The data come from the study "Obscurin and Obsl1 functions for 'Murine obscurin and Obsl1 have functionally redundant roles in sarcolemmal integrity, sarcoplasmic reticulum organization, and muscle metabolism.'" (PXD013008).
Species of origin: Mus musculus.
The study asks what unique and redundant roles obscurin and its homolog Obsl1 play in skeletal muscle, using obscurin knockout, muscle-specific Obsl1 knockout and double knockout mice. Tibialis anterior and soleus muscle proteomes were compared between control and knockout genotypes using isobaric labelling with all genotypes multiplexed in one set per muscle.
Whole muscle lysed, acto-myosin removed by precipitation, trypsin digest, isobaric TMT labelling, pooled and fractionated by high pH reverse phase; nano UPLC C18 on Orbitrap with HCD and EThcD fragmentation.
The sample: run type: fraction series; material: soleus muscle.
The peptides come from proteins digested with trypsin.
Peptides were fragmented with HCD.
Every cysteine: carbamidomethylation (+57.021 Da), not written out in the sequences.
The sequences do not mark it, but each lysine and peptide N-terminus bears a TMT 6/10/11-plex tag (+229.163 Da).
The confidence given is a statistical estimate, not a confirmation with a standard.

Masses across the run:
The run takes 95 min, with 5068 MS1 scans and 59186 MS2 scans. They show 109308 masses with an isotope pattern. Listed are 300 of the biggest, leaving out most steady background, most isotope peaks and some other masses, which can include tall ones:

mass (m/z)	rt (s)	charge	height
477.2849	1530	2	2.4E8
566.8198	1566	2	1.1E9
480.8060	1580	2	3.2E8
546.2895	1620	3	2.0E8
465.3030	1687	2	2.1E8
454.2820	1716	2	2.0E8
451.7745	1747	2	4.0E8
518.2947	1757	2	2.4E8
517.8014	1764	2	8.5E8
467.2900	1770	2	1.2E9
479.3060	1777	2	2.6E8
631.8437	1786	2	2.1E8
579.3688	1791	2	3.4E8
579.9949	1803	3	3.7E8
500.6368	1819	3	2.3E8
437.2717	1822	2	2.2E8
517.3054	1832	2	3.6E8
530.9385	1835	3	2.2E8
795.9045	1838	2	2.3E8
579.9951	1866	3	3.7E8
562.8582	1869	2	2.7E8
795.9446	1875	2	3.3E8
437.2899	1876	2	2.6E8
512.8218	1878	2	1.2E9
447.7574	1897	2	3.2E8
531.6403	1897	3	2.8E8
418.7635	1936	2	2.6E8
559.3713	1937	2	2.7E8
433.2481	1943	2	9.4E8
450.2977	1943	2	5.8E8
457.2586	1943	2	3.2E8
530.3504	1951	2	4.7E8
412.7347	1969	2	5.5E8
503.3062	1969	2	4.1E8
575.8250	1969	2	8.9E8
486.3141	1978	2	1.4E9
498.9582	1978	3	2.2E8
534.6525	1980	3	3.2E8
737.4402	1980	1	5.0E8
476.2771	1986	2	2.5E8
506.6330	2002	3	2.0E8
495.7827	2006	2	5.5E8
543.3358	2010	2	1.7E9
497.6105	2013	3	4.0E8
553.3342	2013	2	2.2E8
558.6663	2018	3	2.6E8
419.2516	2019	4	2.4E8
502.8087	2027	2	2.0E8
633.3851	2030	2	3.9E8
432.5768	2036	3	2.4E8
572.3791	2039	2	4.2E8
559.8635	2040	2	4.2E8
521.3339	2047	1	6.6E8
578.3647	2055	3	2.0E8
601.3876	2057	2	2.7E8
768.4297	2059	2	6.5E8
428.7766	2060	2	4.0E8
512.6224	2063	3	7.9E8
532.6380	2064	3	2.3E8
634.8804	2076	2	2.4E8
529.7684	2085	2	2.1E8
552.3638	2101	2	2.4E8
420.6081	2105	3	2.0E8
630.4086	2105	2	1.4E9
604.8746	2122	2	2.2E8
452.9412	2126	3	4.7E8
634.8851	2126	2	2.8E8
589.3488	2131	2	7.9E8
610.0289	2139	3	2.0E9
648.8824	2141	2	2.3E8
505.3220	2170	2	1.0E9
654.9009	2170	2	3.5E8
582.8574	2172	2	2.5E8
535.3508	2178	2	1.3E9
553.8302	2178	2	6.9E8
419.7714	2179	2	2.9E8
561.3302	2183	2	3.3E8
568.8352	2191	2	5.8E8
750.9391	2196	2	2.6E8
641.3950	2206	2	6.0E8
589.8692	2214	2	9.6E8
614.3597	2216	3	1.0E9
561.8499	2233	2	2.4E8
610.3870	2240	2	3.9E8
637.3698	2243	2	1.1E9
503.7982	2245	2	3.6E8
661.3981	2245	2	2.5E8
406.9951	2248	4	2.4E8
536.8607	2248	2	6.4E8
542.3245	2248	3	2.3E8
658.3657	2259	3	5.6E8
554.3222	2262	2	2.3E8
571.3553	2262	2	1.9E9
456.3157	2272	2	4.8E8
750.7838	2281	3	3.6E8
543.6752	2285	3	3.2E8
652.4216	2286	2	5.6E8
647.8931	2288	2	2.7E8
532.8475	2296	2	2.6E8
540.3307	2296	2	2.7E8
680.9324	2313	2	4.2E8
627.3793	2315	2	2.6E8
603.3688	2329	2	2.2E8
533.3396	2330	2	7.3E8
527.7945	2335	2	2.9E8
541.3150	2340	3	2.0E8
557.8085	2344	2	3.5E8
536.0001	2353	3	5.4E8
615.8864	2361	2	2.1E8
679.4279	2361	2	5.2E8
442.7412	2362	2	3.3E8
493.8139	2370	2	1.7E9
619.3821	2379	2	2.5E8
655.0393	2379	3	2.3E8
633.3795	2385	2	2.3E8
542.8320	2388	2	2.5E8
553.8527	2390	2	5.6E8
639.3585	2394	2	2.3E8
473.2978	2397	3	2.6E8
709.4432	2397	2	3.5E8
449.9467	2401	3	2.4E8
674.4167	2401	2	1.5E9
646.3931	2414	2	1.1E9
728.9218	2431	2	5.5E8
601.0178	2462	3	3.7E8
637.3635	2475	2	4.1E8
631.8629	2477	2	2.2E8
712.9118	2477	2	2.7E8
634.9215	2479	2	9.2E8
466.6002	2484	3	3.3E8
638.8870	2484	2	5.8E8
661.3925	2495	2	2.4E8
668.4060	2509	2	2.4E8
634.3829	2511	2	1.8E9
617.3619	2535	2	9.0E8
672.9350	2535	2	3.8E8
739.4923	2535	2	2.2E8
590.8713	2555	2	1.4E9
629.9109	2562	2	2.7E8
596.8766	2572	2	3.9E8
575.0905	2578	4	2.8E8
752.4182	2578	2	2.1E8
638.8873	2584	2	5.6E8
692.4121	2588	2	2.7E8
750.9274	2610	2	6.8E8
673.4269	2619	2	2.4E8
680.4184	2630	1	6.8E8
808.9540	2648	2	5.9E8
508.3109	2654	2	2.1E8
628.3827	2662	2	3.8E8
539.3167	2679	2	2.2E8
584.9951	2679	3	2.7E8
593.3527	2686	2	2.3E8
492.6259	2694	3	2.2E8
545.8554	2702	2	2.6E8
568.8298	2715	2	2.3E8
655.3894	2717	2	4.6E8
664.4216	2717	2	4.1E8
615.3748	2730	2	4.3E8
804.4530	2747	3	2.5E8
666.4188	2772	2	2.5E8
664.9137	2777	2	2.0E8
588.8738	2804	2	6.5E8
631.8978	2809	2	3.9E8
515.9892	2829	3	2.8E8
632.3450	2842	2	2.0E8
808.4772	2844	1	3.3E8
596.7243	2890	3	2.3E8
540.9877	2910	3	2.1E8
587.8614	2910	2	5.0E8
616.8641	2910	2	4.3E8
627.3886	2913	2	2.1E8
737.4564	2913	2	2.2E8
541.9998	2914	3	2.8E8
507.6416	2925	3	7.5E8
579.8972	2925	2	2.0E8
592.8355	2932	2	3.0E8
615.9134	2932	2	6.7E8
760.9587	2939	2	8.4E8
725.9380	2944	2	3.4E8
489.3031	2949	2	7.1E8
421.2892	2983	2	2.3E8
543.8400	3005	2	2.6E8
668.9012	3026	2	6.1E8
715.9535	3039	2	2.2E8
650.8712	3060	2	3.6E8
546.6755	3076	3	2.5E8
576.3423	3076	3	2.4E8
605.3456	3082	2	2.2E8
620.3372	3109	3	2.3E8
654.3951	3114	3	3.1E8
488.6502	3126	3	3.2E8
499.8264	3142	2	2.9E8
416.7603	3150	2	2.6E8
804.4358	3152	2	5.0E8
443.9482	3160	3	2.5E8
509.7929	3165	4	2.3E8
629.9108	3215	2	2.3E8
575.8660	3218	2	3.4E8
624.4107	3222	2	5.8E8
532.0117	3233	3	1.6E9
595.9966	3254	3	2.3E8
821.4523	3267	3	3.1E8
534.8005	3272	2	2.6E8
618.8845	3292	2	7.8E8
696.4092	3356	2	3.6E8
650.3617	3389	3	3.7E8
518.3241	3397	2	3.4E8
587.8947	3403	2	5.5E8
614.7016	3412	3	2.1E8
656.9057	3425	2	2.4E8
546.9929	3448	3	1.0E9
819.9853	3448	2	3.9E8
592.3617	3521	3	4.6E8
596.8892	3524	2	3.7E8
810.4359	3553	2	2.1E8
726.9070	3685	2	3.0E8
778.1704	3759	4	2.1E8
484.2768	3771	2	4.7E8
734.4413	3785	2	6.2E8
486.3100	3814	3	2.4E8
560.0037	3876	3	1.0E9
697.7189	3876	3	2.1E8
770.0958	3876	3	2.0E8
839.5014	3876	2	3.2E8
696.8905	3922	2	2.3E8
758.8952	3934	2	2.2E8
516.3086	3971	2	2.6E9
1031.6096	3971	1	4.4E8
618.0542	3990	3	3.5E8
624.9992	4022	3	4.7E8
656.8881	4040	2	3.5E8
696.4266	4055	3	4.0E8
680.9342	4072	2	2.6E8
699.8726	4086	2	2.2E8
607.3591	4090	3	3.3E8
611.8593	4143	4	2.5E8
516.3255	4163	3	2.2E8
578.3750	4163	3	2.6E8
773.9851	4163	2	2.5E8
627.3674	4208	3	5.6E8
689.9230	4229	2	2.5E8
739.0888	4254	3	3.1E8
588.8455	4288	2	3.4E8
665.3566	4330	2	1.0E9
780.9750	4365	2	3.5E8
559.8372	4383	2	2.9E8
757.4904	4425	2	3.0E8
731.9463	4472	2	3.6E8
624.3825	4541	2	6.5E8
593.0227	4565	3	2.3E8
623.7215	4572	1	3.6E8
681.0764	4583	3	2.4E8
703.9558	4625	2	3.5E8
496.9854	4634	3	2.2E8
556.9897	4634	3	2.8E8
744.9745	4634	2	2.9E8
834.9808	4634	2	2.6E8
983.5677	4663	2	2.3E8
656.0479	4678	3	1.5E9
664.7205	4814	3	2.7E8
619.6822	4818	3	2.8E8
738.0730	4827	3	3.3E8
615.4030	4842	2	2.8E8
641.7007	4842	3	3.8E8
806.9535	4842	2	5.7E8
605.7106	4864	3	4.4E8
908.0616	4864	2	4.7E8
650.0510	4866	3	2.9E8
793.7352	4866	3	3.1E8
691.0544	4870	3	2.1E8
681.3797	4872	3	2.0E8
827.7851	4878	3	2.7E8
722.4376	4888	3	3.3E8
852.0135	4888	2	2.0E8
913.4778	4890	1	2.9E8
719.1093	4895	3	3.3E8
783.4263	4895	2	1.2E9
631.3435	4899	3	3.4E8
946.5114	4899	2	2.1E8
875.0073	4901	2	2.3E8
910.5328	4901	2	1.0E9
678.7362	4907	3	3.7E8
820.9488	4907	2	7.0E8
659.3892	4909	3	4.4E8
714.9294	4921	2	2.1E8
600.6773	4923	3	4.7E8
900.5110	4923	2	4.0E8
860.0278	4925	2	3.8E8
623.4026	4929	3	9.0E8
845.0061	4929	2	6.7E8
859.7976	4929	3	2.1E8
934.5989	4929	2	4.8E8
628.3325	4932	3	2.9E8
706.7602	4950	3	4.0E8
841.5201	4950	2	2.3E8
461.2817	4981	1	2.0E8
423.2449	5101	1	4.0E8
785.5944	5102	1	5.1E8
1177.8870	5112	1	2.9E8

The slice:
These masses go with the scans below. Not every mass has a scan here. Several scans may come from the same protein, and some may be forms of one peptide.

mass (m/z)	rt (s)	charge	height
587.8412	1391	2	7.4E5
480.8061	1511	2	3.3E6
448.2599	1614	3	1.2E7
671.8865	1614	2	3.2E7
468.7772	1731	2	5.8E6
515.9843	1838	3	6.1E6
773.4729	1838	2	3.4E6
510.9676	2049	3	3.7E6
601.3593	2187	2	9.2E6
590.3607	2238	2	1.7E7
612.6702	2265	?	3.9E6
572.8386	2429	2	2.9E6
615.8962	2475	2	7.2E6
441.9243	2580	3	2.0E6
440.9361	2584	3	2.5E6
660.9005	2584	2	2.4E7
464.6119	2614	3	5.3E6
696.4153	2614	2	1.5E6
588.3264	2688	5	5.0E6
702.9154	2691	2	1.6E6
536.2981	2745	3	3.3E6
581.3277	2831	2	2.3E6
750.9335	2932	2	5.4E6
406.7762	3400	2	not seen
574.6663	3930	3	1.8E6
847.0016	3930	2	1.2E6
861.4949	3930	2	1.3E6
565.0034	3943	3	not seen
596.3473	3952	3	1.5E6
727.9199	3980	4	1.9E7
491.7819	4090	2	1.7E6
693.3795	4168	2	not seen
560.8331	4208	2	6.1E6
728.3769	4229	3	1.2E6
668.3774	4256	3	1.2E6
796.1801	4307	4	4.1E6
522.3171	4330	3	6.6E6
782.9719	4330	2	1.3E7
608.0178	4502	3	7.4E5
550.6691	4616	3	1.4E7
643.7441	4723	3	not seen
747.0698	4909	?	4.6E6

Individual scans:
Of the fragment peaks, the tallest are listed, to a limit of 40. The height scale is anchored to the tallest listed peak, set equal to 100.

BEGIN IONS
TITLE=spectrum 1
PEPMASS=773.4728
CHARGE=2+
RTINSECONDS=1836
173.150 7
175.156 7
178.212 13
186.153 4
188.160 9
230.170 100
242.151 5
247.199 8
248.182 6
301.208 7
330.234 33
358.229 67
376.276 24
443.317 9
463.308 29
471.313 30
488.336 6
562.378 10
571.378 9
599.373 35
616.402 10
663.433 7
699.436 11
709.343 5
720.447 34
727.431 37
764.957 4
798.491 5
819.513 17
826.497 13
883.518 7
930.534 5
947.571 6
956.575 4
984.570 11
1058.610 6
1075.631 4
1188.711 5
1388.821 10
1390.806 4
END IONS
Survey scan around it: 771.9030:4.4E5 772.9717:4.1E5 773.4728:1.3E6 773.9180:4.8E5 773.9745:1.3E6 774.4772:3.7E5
Annotated peaks:
y1	376.28
y2	463.31
y3	562.38
y5	720.45
y6	819.51
y7	947.57
y8	1075.63
y9	1188.71
b1	358.23
b2	471.31
b3	599.37
b4	727.43
b5	826.50
b6	883.52
b7	984.57
y8-17	1058.61
a1	330.23
a2	443.32
a3	571.38
a4	699.44
a7	956.58
prec-17^2	764.96
internal LQ	242.15
cleaved tag	230.17
Candidates, best first: {"QLQQVGTVSK": "99%"}

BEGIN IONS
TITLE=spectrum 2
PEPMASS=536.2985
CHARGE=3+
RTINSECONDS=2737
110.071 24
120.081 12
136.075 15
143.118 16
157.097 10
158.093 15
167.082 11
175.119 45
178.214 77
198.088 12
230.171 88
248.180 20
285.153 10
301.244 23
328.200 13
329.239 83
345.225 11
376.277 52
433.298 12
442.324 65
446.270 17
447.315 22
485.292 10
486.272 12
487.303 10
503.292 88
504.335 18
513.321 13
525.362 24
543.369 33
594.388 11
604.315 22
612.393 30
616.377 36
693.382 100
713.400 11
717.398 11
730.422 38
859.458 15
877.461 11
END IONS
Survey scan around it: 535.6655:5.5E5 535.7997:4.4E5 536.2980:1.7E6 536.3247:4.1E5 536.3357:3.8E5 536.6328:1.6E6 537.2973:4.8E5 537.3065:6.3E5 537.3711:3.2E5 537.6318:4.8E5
Annotated peaks: none
Candidates, best first: no reliable match

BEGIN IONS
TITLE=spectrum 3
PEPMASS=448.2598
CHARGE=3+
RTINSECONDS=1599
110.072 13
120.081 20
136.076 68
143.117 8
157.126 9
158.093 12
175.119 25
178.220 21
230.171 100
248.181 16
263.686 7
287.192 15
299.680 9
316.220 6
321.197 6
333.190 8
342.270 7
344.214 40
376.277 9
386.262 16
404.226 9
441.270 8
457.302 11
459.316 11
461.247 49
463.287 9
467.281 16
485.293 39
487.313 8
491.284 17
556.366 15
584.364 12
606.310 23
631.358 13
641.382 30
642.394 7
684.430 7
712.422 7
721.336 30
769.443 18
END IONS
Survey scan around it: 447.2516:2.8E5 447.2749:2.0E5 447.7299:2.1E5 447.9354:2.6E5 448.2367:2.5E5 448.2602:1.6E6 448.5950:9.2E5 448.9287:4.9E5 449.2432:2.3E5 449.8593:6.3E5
Annotated peaks:
y1	175.12
y3	333.19
y4	404.23
y5	461.25
y7	631.36
b1	287.19
b3	485.29
b4	584.36
b5	641.38
b6	712.42
b7	769.44
y1-17	158.09
b3-18	467.28
a3	457.30
a4	556.37
a6	684.43
cleaved tag	230.17
Candidates, best first: {"GPTVGAGLGAGTR": "99%"}

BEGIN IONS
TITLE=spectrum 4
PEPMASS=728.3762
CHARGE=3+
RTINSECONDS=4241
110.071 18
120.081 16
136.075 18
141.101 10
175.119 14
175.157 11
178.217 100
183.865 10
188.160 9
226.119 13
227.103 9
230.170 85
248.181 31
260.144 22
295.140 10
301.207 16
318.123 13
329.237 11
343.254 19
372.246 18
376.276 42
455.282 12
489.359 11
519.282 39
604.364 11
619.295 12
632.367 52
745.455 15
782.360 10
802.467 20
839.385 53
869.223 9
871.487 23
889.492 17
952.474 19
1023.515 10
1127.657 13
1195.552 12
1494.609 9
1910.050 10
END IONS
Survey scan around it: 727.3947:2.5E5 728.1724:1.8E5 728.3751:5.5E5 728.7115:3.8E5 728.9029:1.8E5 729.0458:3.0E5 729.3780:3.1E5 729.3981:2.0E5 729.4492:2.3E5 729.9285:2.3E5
Annotated peaks:
y1	175.12
y5	619.30
y6	782.36
y7	839.39
y8	952.47
y9	1023.52
y11	1195.55
b1	301.21
b2	372.25
b3	519.28
b4	632.37
b5	745.46
b6	802.47
b7	889.49
y2-17	318.12
b3-64	455.28
b7-18	871.49
imm Y	136.08
cleaved tag	230.17
Candidates, best first: {"AAM[Oxidation]LLGSVGDALGYGNICR": "99%"}

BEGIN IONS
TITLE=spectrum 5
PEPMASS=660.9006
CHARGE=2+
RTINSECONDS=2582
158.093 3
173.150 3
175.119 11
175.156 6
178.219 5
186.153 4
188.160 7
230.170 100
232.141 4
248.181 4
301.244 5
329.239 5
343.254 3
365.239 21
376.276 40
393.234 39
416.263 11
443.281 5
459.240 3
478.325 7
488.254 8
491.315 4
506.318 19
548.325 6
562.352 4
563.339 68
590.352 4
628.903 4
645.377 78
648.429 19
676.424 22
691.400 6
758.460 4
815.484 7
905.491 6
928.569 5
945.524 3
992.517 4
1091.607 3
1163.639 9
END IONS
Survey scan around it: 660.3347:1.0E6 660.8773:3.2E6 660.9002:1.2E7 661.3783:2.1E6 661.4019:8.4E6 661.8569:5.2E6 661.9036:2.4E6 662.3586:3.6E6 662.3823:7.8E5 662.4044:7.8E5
Annotated peaks:
y1	376.28
y3	548.33
y4	645.38
y5	758.46
y6	815.48
y7	928.57
b1	393.23
b2	506.32
b3	563.34
b4	676.42
b7	945.52
a1	365.24
a2	478.33
a4	648.43
cleaved tag	230.17
Candidates, best first: {"YLGIPGDK": "99%"}
Apparently also in the isolation window: VNFTVDQIR (2+), giving y1 175.12, y3 416.26, b2 443.28, b3 590.35, b4 691.40, b6 905.49, y8 992.52

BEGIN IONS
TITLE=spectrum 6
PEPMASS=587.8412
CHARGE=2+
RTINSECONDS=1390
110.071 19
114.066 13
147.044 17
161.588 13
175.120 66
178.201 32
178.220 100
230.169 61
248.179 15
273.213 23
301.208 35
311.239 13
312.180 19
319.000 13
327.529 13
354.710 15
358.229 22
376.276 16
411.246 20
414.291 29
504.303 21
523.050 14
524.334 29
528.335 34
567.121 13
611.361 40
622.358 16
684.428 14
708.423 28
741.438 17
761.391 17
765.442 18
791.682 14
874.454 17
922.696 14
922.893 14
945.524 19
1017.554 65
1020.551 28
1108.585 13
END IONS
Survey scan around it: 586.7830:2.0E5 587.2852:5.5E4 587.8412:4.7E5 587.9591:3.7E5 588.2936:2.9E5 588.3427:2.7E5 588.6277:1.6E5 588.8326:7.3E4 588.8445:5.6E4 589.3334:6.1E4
Annotated peaks:
y1	175.12
y8	761.39
b1	301.21
b2	414.29
b3	528.34
b5	684.43
b6	741.44
a1	273.21
cleaved tag	230.17
Candidates, best first: {"ALNVGGTSAR": "99%"}

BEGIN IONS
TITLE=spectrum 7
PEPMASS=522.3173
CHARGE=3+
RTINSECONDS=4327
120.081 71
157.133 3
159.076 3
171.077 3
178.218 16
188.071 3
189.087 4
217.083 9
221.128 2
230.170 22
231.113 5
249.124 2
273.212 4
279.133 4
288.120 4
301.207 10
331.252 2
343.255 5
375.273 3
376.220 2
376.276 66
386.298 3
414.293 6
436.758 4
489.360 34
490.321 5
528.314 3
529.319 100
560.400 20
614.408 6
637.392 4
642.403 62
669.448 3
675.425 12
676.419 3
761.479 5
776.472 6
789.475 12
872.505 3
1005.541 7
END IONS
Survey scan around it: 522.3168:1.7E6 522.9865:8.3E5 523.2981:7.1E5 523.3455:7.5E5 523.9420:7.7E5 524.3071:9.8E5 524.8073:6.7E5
Annotated peaks:
y1	376.28
y2	489.36
y3	560.40
y4	675.43
y5	776.47
b1	301.21
b2	414.29
b3	529.32
b4	642.40
b5	789.48
b7	1005.54
b6-18	872.51
a1	273.21
a2	386.30
a4	614.41
a5	761.48
internal TD-28	189.09
internal TD	217.08
internal FT-28	221.13
internal FT-18	231.11
internal FT	249.12
internal TDA	288.12
imm F	120.08
cleaved tag	230.17
Candidates, best first: {"AIDLFTDAIK": "99%"}

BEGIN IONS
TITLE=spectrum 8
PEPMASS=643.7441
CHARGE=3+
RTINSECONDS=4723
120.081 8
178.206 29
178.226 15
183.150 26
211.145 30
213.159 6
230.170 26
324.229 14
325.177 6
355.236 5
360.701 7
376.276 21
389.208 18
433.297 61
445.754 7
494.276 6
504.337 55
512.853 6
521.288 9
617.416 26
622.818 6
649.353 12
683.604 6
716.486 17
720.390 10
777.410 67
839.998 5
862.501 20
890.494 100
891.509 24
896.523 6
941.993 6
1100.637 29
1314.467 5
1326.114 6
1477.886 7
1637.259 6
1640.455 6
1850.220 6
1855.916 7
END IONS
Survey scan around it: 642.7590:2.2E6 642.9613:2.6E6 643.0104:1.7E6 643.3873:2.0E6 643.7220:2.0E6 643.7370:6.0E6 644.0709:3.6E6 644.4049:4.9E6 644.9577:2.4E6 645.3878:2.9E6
Annotated peaks:
y1	376.28
y2	433.30
y3	504.34
y4	617.42
y5	716.49
b2	521.29
b3	649.35
b4	720.39
b5	777.41
b6	890.49
b8	1100.64
a6	862.50
internal LP-28	183.15
internal LP	211.15
internal IV	213.16
internal LPL	324.23
cleaved tag	230.17
Candidates, best first: {"YQQAGLPLIVLAGK": "90%"}

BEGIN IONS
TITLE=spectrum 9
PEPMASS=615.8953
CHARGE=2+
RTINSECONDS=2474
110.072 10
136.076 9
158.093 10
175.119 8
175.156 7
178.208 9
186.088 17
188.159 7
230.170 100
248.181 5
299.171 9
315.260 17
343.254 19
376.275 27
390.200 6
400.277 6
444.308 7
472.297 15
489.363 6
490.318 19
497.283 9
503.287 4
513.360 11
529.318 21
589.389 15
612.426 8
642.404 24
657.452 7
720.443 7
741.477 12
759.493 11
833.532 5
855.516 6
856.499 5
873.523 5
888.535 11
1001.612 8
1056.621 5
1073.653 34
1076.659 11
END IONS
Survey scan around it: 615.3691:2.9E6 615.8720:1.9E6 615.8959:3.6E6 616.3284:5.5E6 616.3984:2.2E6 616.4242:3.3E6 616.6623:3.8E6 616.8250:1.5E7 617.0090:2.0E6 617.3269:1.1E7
Annotated peaks:
y1	376.28
y2	490.32
y3	589.39
y5	759.49
y6	888.54
b1	343.25
b2	472.30
b3	529.32
b4	642.40
b5	741.48
b6	855.52
a1	315.26
cleaved tag	230.17
Candidates, best first: {"LEGIVNK": "99%"}

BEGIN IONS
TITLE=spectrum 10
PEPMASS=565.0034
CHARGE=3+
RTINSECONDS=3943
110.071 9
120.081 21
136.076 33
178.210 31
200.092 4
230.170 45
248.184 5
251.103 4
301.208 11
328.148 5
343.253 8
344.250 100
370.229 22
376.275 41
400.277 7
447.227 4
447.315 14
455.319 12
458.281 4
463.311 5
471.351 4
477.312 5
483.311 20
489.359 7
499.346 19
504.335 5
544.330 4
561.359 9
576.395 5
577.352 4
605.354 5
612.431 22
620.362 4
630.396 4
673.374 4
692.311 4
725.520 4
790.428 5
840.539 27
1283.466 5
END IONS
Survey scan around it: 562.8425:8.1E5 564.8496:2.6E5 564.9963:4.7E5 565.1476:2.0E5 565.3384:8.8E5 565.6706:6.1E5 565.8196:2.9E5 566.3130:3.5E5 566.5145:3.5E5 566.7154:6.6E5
Annotated peaks:
y1	376.28
y2	447.32
y3	561.36
b1	343.25
b2	400.28
b3	499.35
b4	612.43
b5	725.52
b6	840.54
y3-17	544.33
y4-17	673.37
a3	471.35
imm Y	136.08
cleaved tag	230.17
Candidates, best first: {"IGVLLDYENAK": "99%"}

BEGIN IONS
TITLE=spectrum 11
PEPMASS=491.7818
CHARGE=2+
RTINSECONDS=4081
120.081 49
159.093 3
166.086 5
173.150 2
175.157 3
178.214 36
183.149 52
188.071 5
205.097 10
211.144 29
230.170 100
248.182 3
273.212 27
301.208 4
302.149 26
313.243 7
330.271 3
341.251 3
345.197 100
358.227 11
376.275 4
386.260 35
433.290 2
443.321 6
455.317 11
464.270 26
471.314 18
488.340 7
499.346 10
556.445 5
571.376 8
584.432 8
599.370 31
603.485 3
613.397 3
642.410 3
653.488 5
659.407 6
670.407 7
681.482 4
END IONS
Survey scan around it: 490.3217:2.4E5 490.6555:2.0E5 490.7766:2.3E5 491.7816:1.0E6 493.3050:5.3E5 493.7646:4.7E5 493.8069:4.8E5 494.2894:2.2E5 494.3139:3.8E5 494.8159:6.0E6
Annotated peaks:
y1	166.09
b1	301.21
b2	358.23
b3	471.31
b4	599.37
b5	670.41
a1	273.21
a3	443.32
a4	571.38
a5	642.41
imm F	120.08
cleaved tag	230.17
Candidates, best first: {"AGLQAFF": "75%"}

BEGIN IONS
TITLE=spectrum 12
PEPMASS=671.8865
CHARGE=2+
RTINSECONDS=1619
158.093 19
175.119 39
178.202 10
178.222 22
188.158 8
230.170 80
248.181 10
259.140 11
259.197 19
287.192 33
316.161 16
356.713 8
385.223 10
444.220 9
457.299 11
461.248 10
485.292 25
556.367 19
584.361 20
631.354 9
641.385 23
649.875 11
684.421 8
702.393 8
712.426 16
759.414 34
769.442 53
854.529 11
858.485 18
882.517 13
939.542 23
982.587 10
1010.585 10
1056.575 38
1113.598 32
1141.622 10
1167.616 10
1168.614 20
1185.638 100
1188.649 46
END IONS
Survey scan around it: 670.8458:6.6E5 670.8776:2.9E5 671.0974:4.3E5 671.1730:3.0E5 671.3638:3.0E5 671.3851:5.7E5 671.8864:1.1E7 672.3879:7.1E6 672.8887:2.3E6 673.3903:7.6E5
The same neutral mass as scan 3, at another charge and at about the same time. Recurring here: that scan's b3, b4, b5, b6, b7, y1, y5 and y7.
Annotated peaks:
y1	175.12
y5	461.25
y7	631.35
y8	702.39
y9	759.41
y10	858.49
y12	1056.58
b1	287.19
b3	485.29
b4	584.36
b5	641.39
b6	712.43
b7	769.44
b8	882.52
b9	939.54
b10	1010.59
y1-17	158.09
y2-17	259.14
y3-17	316.16
y5-17	444.22
a1	259.20
a3	457.30
a4	556.37
a6	684.42
a8	854.53
a10	982.59
cleaved tag	230.17
Candidates, best first: {"GPTVGAGLGAGTR": "99%"}

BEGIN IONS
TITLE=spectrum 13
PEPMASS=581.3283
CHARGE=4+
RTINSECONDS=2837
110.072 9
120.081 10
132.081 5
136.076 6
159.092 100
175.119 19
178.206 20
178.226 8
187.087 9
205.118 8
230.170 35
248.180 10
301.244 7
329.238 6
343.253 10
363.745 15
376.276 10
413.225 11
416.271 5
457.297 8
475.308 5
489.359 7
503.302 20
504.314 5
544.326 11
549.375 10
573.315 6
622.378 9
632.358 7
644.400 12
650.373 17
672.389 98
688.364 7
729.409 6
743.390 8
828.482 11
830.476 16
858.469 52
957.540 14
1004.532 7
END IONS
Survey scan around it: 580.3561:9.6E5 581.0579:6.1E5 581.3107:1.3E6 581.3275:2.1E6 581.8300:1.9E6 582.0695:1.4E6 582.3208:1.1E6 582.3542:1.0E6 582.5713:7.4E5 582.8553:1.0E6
Annotated peaks: none
Candidates, best first: no reliable match

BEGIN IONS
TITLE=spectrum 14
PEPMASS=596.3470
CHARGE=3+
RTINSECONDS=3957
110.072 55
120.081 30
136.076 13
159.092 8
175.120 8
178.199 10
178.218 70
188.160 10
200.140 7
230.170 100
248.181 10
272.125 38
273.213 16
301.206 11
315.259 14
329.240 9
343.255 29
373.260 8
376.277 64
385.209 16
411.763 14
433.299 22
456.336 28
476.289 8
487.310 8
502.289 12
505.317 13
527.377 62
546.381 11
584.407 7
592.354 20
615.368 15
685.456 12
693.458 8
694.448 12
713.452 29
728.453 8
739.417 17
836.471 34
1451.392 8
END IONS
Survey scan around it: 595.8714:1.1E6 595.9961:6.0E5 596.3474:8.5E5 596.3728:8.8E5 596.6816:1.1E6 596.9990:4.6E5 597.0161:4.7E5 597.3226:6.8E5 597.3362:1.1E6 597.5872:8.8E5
Annotated peaks:
y1	376.28
y2	505.32
y3	592.35
y4	739.42
y5	836.47
b1	343.26
b2	456.34
b3	527.38
b4	713.45
b6^2	476.29
y2-18	487.31
a1	315.26
a4	685.46
imm H	110.07
imm F	120.08
imm W	159.09
cleaved tag	230.17
Candidates, best first: {"LLAWHTPFSEK": "99%"}

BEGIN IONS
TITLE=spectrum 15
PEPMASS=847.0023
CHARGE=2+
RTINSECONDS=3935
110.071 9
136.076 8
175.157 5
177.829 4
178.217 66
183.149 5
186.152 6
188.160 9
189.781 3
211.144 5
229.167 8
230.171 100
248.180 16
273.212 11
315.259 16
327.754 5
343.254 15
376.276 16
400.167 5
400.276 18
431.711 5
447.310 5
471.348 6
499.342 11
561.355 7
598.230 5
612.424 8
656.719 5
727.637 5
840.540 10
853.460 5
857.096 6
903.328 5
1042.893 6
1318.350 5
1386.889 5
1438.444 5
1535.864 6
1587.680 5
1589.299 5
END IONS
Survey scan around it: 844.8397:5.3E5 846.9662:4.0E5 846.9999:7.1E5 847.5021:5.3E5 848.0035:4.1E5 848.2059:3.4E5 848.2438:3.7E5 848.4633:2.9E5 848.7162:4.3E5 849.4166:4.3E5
Same neutral mass as scan 10, in a different charge state and at about the same time. Shared peaks include that scan's b1, b2, b3, b4, b6, y1, y2 and y3.
Annotated peaks:
y1	376.28
y2	447.31
y3	561.36
y5	853.46
b1	343.25
b2	400.28
b3	499.34
b4	612.42
b6	840.54
a1	315.26
a3	471.35
imm Y	136.08
cleaved tag	230.17
Candidates, best first: {"IGVLLDYENAK": "99%"}

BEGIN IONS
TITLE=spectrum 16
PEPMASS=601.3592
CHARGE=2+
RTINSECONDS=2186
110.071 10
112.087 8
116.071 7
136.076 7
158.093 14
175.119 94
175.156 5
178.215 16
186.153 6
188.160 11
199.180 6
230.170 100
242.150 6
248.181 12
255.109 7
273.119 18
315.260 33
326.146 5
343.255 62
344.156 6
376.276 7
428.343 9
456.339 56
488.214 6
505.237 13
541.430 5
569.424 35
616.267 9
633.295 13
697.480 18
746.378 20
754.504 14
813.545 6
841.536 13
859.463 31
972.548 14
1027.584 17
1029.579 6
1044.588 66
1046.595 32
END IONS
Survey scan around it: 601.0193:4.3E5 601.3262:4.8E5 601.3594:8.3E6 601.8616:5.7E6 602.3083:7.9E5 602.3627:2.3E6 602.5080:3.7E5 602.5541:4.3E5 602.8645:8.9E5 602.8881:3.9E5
Annotated peaks:
y1	175.12
y4	505.24
y5	633.30
y6	746.38
y7	859.46
b1	343.26
b2	456.34
b3	569.42
b4	697.48
y1-17	158.09
y2-17	273.12
y4-17	488.21
y5-17	616.27
a1	315.26
a2	428.34
a3	541.43
internal LQ	242.15
internal QNT-18	326.15
internal QNT	344.16
imm R-17	112.09
cleaved tag	230.17
Candidates, best first: {"LLLQNTDR": "99%"}

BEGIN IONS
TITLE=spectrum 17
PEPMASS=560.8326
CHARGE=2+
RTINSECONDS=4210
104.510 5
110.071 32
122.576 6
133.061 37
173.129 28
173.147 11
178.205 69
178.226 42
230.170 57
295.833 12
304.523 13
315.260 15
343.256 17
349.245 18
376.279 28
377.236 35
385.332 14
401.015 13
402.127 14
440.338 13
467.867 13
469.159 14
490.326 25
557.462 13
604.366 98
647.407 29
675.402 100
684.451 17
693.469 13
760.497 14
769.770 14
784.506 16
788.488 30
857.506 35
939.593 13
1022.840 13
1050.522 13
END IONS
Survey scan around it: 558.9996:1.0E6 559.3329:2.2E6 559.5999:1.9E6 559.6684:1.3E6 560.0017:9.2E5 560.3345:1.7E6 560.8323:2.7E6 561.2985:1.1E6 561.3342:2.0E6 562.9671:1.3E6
Annotated peaks:
y1	133.06
b1	377.24
b2	490.33
b3	604.37
b4	675.40
b5	788.49
b6-18	857.51
a1	349.25
a4	647.41
cleaved tag	230.17
Candidates, best first: {"FLNALSLN": "99%"}

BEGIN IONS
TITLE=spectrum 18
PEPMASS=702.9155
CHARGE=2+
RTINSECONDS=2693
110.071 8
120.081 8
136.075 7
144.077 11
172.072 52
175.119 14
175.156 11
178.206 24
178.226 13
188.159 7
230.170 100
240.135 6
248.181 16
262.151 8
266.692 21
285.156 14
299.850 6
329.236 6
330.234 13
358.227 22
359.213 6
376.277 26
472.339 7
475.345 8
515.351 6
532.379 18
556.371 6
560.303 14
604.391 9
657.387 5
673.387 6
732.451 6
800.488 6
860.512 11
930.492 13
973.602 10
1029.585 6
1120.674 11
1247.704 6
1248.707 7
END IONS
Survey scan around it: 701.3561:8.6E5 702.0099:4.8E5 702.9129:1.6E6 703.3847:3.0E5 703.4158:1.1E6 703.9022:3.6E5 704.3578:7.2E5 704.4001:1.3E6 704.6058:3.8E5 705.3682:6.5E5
Annotated peaks: none
Candidates, best first: unidentified

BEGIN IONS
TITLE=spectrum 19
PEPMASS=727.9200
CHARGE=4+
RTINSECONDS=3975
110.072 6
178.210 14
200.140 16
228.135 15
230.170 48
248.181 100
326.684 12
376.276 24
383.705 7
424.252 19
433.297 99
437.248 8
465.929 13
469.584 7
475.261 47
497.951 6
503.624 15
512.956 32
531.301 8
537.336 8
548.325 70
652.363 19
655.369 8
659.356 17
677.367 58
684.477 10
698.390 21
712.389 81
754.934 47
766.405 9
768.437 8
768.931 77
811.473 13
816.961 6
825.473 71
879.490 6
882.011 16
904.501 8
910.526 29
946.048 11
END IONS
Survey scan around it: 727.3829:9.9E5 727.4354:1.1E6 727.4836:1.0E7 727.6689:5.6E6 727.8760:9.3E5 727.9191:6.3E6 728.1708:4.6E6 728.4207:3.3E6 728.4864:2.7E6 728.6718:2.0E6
Annotated peaks: none
Candidates, best first: unidentified

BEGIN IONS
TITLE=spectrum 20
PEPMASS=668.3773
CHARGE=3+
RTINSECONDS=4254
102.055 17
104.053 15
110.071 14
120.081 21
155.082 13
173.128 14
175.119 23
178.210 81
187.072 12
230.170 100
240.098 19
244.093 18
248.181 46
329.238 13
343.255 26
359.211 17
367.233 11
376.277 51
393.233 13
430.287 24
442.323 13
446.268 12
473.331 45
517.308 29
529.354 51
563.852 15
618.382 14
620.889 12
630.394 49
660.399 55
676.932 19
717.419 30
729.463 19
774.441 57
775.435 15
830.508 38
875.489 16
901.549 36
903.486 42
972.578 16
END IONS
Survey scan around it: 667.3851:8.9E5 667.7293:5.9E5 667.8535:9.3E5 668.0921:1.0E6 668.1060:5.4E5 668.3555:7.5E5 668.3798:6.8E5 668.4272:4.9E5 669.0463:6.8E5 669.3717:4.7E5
Annotated peaks:
y1	175.12
y4	446.27
y5	517.31
y6	630.39
y7	729.46
y8	830.51
y9	901.55
y10	972.58
b1	343.26
b2	430.29
b3	529.35
b4	660.40
b5	717.42
b6	774.44
b7	903.49
a7	875.49
internal GE	187.07
internal GGE	244.09
imm E	102.06
imm M	104.05
cleaved tag	230.17
Candidates, best first: {"ISVMGGEQAATVLATVAR": "99%"}

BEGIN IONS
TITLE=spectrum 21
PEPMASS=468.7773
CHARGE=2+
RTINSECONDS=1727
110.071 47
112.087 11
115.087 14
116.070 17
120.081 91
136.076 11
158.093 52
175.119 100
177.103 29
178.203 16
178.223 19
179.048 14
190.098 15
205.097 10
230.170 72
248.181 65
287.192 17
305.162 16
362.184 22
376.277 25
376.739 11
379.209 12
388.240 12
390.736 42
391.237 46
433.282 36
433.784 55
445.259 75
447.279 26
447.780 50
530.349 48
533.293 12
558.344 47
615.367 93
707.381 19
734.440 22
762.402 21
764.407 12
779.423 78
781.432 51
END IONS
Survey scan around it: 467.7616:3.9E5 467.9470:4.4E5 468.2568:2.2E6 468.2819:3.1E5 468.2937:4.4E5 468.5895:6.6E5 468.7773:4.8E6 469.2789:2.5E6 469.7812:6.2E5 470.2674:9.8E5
Annotated peaks:
y1	175.12
y3	379.21
b1	287.19
b2	388.24
b3	445.26
b4	558.34
b5	615.37
y1-17	158.09
y2-17	305.16
y3-17	362.18
a4	530.35
imm R-17	112.09
imm F	120.08
cleaved tag	230.17
Candidates, best first: {"GTGLGFR": "95%"}

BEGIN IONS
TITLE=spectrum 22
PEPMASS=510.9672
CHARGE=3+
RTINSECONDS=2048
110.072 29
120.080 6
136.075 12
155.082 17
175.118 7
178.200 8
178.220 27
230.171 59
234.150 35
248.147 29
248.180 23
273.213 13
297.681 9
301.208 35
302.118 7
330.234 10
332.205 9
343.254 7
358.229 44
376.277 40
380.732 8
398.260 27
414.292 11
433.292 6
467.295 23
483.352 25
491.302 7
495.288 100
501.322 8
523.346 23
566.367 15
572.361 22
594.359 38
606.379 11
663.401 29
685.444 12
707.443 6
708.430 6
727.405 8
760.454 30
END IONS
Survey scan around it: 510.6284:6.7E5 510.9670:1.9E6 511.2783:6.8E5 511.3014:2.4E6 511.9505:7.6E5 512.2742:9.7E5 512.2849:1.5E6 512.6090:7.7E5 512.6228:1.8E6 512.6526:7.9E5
Annotated peaks:
y1	376.28
y2	523.35
y4	727.41
b1	358.23
b2	495.29
b2^2	248.15
b3	594.36
b3^2	297.68
b4	707.44
y3-64	606.38
y4-64	663.40
y5-64	760.45
a1	330.23
a2	467.30
a3	566.37
internal PG	155.08
internal PGM[Oxidation]	302.12
imm H	110.07
imm F	120.08
cleaved tag	230.17
Candidates, best first: {"QHVIPGM[Oxidation]FK": "99%"}

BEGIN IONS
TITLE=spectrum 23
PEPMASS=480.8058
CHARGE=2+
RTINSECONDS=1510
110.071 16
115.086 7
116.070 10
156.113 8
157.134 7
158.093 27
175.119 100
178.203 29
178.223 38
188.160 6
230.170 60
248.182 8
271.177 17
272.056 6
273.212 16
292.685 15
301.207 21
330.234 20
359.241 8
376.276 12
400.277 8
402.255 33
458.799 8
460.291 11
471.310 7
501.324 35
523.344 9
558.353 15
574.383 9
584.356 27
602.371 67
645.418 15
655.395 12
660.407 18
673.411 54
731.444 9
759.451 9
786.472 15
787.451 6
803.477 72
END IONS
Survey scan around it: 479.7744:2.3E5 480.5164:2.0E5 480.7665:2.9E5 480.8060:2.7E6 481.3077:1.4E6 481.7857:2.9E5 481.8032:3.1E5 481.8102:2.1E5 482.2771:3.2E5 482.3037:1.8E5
Annotated peaks:
y1	175.12
y3	359.24
y4	460.29
y6	660.41
b1	301.21
b3	501.32
b4	602.37
b5	673.41
y1-17	158.09
y2-17	271.18
b4-18	584.36
b5-18	655.40
a1	273.21
a5	645.42
cleaved tag	230.17
Candidates, best first: {"ALSTALR": "95%"}

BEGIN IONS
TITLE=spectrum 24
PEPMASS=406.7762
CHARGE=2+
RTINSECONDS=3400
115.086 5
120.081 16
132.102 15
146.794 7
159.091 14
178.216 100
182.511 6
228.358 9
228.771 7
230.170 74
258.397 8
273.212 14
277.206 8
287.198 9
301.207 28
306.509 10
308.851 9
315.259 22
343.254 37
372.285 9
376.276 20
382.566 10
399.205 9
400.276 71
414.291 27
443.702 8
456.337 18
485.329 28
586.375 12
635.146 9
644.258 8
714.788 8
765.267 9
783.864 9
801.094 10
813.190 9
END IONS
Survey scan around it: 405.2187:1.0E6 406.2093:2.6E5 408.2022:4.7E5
Annotated peaks: none
Candidates, best first: not identified

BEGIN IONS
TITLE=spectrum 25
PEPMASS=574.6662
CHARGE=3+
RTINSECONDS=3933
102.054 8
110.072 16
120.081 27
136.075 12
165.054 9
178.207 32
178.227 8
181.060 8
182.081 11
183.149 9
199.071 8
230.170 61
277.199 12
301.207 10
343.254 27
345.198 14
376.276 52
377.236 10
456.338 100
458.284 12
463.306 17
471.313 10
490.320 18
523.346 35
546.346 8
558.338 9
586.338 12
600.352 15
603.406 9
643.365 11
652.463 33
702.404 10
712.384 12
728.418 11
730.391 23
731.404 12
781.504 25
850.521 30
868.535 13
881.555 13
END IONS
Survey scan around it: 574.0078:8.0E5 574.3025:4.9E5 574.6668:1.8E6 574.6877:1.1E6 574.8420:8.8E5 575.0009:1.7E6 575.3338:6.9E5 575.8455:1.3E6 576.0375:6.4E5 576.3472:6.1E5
Annotated peaks:
y1	376.28
y2	523.35
b1	345.20
b2	458.28
b3	586.34
b4	643.37
b5	730.39
b5-18	712.38
a3	558.34
a5	702.40
imm F	120.08
cleaved tag	230.17
Candidates, best first: {"DIQGSLQDIFK": "99%"}

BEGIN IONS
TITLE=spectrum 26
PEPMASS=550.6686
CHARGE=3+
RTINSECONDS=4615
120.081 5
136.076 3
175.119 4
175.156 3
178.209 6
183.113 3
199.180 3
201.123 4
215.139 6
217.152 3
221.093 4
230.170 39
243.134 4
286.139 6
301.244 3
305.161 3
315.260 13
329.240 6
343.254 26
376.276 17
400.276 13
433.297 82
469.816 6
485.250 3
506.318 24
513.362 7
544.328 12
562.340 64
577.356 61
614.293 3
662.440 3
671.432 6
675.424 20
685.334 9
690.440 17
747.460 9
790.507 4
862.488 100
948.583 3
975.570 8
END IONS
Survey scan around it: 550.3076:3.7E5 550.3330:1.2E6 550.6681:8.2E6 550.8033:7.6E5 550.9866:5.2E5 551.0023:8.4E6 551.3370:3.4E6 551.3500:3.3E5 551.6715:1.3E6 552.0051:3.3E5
Annotated peaks:
y1	376.28
y2	433.30
y2^2	217.15
y3	562.34
y4	675.42
b1	343.25
b2	506.32
b3	577.36
b4	690.44
b5	747.46
b6	862.49
b7	975.57
y3-18	544.33
a1	315.26
a4	662.44
internal LE-28	215.14
internal LE	243.13
internal IGD	286.14
imm Y	136.08
cleaved tag	230.17
Candidates, best first: {"IYAIGDILEGK": "99%"}

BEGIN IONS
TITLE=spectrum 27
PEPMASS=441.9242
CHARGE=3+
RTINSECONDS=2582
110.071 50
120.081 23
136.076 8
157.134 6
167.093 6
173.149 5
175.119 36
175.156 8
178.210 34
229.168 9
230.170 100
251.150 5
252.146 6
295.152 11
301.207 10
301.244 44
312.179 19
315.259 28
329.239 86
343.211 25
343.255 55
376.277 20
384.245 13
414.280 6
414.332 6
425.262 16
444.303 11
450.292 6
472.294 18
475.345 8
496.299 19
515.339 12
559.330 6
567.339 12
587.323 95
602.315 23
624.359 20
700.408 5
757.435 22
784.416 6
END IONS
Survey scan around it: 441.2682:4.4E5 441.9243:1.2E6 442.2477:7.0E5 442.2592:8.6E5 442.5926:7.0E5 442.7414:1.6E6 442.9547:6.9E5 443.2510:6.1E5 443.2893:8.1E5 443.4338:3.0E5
Annotated peaks:
y1	175.12
y2	312.18
y3	425.26
y4	496.30
y5	567.34
y6	624.36
b1	343.26
b2	472.29
b3	587.32
b4	700.41
b5	757.44
y2-17	295.15
a1	315.26
a2	444.30
a3	559.33
internal LH	251.15
imm H	110.07
cleaved tag	230.17
Candidates, best first: {"LEDLGAALHR": "99%"}

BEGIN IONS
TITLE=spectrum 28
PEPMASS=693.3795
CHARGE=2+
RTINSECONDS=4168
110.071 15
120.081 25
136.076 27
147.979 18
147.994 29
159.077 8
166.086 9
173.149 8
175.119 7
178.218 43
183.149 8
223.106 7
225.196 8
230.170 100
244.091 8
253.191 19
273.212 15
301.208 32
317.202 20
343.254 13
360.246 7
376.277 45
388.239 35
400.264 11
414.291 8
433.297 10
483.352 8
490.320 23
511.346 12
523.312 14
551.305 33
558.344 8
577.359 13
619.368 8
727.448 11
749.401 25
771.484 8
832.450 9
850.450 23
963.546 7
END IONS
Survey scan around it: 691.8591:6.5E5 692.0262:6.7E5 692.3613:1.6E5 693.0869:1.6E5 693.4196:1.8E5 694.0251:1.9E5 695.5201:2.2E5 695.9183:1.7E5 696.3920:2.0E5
Annotated peaks:
y1	166.09
y2	223.11
b1	301.21
b2	414.29
b3	577.36
b5	749.40
b6	850.45
b7	963.55
b6-18	832.45
a1	273.21
imm F	120.08
imm Y	136.08
cleaved tag	230.17
Candidates, best first: {"ALYGDTLVTGF": "99%"}

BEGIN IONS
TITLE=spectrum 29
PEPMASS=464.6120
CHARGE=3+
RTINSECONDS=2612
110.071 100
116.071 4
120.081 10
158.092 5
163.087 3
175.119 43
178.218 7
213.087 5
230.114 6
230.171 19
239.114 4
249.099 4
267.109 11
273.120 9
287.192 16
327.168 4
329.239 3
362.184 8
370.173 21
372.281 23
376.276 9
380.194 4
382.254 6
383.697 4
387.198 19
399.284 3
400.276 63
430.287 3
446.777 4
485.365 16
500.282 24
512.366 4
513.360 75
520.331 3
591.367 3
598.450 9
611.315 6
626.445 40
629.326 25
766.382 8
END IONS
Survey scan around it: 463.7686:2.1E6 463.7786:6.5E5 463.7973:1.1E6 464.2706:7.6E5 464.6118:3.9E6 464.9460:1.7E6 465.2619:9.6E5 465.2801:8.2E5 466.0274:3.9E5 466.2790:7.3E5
Annotated peaks:
y1	175.12
y3	387.20
y4	500.28
y5	629.33
y6	766.38
y6^2	383.70
b1	287.19
b2	400.28
b3	513.36
b4	626.45
b5^2	382.25
b6^2	446.78
y1-17	158.09
y2-17	273.12
y3-17	370.17
y5-18	611.32
a2	372.28
a3	485.37
a4	598.45
internal PD	213.09
internal HE-28	239.11
internal HE-18	249.10
internal HE	267.11
internal LHE-18	362.18
internal LHE	380.19
imm H	110.07
cleaved tag	230.17
Candidates, best first: {"GLLLHELPDR": "99%"}

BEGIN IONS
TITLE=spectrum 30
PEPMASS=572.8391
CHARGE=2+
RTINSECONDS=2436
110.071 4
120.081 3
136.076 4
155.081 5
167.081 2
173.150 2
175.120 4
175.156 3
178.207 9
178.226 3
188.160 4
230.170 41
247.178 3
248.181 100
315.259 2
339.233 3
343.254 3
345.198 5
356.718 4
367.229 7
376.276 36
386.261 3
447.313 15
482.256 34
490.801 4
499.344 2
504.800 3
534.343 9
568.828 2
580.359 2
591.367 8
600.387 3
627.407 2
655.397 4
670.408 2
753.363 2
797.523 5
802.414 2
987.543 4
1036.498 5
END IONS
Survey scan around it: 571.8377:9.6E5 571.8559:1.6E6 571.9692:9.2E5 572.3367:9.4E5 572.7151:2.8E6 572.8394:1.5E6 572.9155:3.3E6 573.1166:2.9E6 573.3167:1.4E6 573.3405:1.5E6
Annotated peaks:
y1	175.12
y7	802.41
b1	343.25
b4	600.39
a1	315.26
cleaved tag	230.17
Candidates, best first: {"LLGSPCLR": "90%"}

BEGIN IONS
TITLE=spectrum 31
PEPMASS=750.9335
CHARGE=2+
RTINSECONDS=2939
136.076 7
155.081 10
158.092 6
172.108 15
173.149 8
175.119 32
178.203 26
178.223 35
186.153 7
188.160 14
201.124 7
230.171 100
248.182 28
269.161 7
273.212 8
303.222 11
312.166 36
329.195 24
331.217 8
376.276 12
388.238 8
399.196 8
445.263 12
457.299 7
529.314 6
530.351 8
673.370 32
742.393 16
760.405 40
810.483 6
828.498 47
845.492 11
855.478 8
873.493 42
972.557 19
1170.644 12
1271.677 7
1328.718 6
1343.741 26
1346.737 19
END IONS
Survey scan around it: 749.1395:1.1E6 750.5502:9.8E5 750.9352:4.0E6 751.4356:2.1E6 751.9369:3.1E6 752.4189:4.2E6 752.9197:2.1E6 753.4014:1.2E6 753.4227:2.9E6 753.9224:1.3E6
Annotated peaks:
y1	175.12
y3	329.20
y5	529.31
y8	828.50
y12	1170.64
b1	331.22
b2	388.24
b3	445.26
b5	673.37
b6	760.41
b7	873.49
b8	972.56
y1-17	158.09
y3-17	312.17
y4-17	399.20
y8-18	810.48
b6-18	742.39
b7-18	855.48
a1	303.22
a7	845.49
internal PG	155.08
internal SL	201.12
cleaved tag	230.17
Candidates, best first: {"TGGLDSLVLSPGR": "99%"}

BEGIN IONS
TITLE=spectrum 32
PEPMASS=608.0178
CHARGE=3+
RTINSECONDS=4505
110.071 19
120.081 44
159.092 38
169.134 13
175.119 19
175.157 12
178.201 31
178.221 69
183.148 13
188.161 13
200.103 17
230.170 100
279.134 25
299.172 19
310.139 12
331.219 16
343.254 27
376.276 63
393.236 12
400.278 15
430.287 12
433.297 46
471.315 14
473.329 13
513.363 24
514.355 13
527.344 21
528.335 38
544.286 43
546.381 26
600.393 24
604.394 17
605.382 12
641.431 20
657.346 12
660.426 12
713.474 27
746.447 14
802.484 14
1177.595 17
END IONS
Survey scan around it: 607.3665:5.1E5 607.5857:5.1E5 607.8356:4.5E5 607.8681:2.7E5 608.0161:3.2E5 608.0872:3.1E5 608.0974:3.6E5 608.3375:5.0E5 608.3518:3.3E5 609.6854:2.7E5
Annotated peaks:
y1	376.28
y2	433.30
y3	546.38
b1	343.25
b2	400.28
b3	513.36
b4	660.43
b9	1177.60
imm F	120.08
cleaved tag	230.17
Candidates, best first: {"LGIFGDTEDVLGK": "99%"}

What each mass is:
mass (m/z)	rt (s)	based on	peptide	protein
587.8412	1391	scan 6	ALNVGGTSAR	Fsd2
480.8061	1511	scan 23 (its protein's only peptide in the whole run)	ALSTALR	Gucy2e (rests on one peptide)
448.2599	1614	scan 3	GPTVGAGLGAGTR	Fitm1
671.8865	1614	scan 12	GPTVGAGLGAGTR	Fitm1
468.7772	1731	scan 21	GTGLGFR	Ahsg
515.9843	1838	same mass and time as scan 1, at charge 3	QLQQVGTVSK	Mtarc2
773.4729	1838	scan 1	QLQQVGTVSK	Mtarc2
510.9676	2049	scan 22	QHVIPGM[Oxidation]FK	Aco1
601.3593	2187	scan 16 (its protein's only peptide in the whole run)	LLLQNTDR	ITIH4 of Bos taurus, a contaminant (rests on one peptide)
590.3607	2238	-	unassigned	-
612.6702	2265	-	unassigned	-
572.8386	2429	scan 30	LLGSPCLR	Fitm1
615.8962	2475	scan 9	LEGIVNK	Psmd1
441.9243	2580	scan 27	LEDLGAALHR	Adprhl1
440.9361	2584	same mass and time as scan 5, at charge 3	YLGIPGDK	Txnrd1
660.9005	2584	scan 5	YLGIPGDK	Txnrd1
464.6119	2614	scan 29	GLLLHELPDR	Fitm1
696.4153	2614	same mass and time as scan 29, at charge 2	GLLLHELPDR	Fitm1
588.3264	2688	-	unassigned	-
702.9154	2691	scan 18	unassigned	-
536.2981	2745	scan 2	unassigned	-
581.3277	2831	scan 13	unassigned	-
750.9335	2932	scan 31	TGGLDSLVLSPGR	Adprhl1
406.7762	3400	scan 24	unassigned	-
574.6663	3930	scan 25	DIQGSLQDIFK	Cdh13
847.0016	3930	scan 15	IGVLLDYENAK	Fsd2
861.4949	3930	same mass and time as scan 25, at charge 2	DIQGSLQDIFK	Cdh13
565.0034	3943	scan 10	IGVLLDYENAK	Fsd2
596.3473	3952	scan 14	LLAWHTPFSEK	Adprhl1
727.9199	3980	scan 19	unassigned	-
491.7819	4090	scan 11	AGLQAFF (uncertain)	Cp, if the peptide is right
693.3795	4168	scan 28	ALYGDTLVTGF	Mccc2
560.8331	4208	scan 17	FLNALSLN	Hibch
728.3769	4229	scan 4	AAM[Oxidation]LLGSVGDALGYGNICR	Adprhl1
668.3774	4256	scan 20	ISVMGGEQAATVLATVAR	Mccc2
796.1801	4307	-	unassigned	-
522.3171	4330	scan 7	AIDLFTDAIK	St13
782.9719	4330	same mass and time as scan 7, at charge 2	AIDLFTDAIK	St13
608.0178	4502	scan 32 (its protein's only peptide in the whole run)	LGIFGDTEDVLGK	Atp2a3 (rests on one peptide)
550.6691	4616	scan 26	IYAIGDILEGK	Txnrd1
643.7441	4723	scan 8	YQQAGLPLIVLAGK	Aco1
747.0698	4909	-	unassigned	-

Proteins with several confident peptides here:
- Scans 3, 12, 29 and 30: 3 peptides of Fat storage-inducing transmembrane protein 1 (Fitm1, Q91V79). These scans cover residues 4-16, 46-53 and 159-168 of its 292 residues.
- Scans 4, 14, 27 and 31: 4 peptides of Inactive ADP-ribosyltransferase ARH2 (Adprhl1, Q8BGK2). These scans cover residues 6-24, 39-51, 115-125 and 338-347 of its 353 residues.
- Scans 5 and 26: 2 peptides of Thioredoxin reductase 1, cytoplasmic (Txnrd1, Q9JMH6). These scans cover residues 281-288 and 443-453 of its 613 residues.
- Scans 6, 10 and 15: 2 peptides of Fibronectin type III and SPRY domain-containing protein 2 (Fsd2, Q8BZ52). These scans cover residues 511-520 and 656-666 of its 716 residues.
- Scans 8 and 22: 2 peptides of Cytoplasmic aconitate hydratase (Aco1, P28271). These scans cover residues 602-610 and 759-772 of its 889 residues.
- Scans 20 and 28: 2 peptides of Methylcrotonoyl-CoA carboxylase beta chain, mitochondrial (Mccc2, Q3ULD5). These scans cover residues 349-359 and 470-487 of its 563 residues.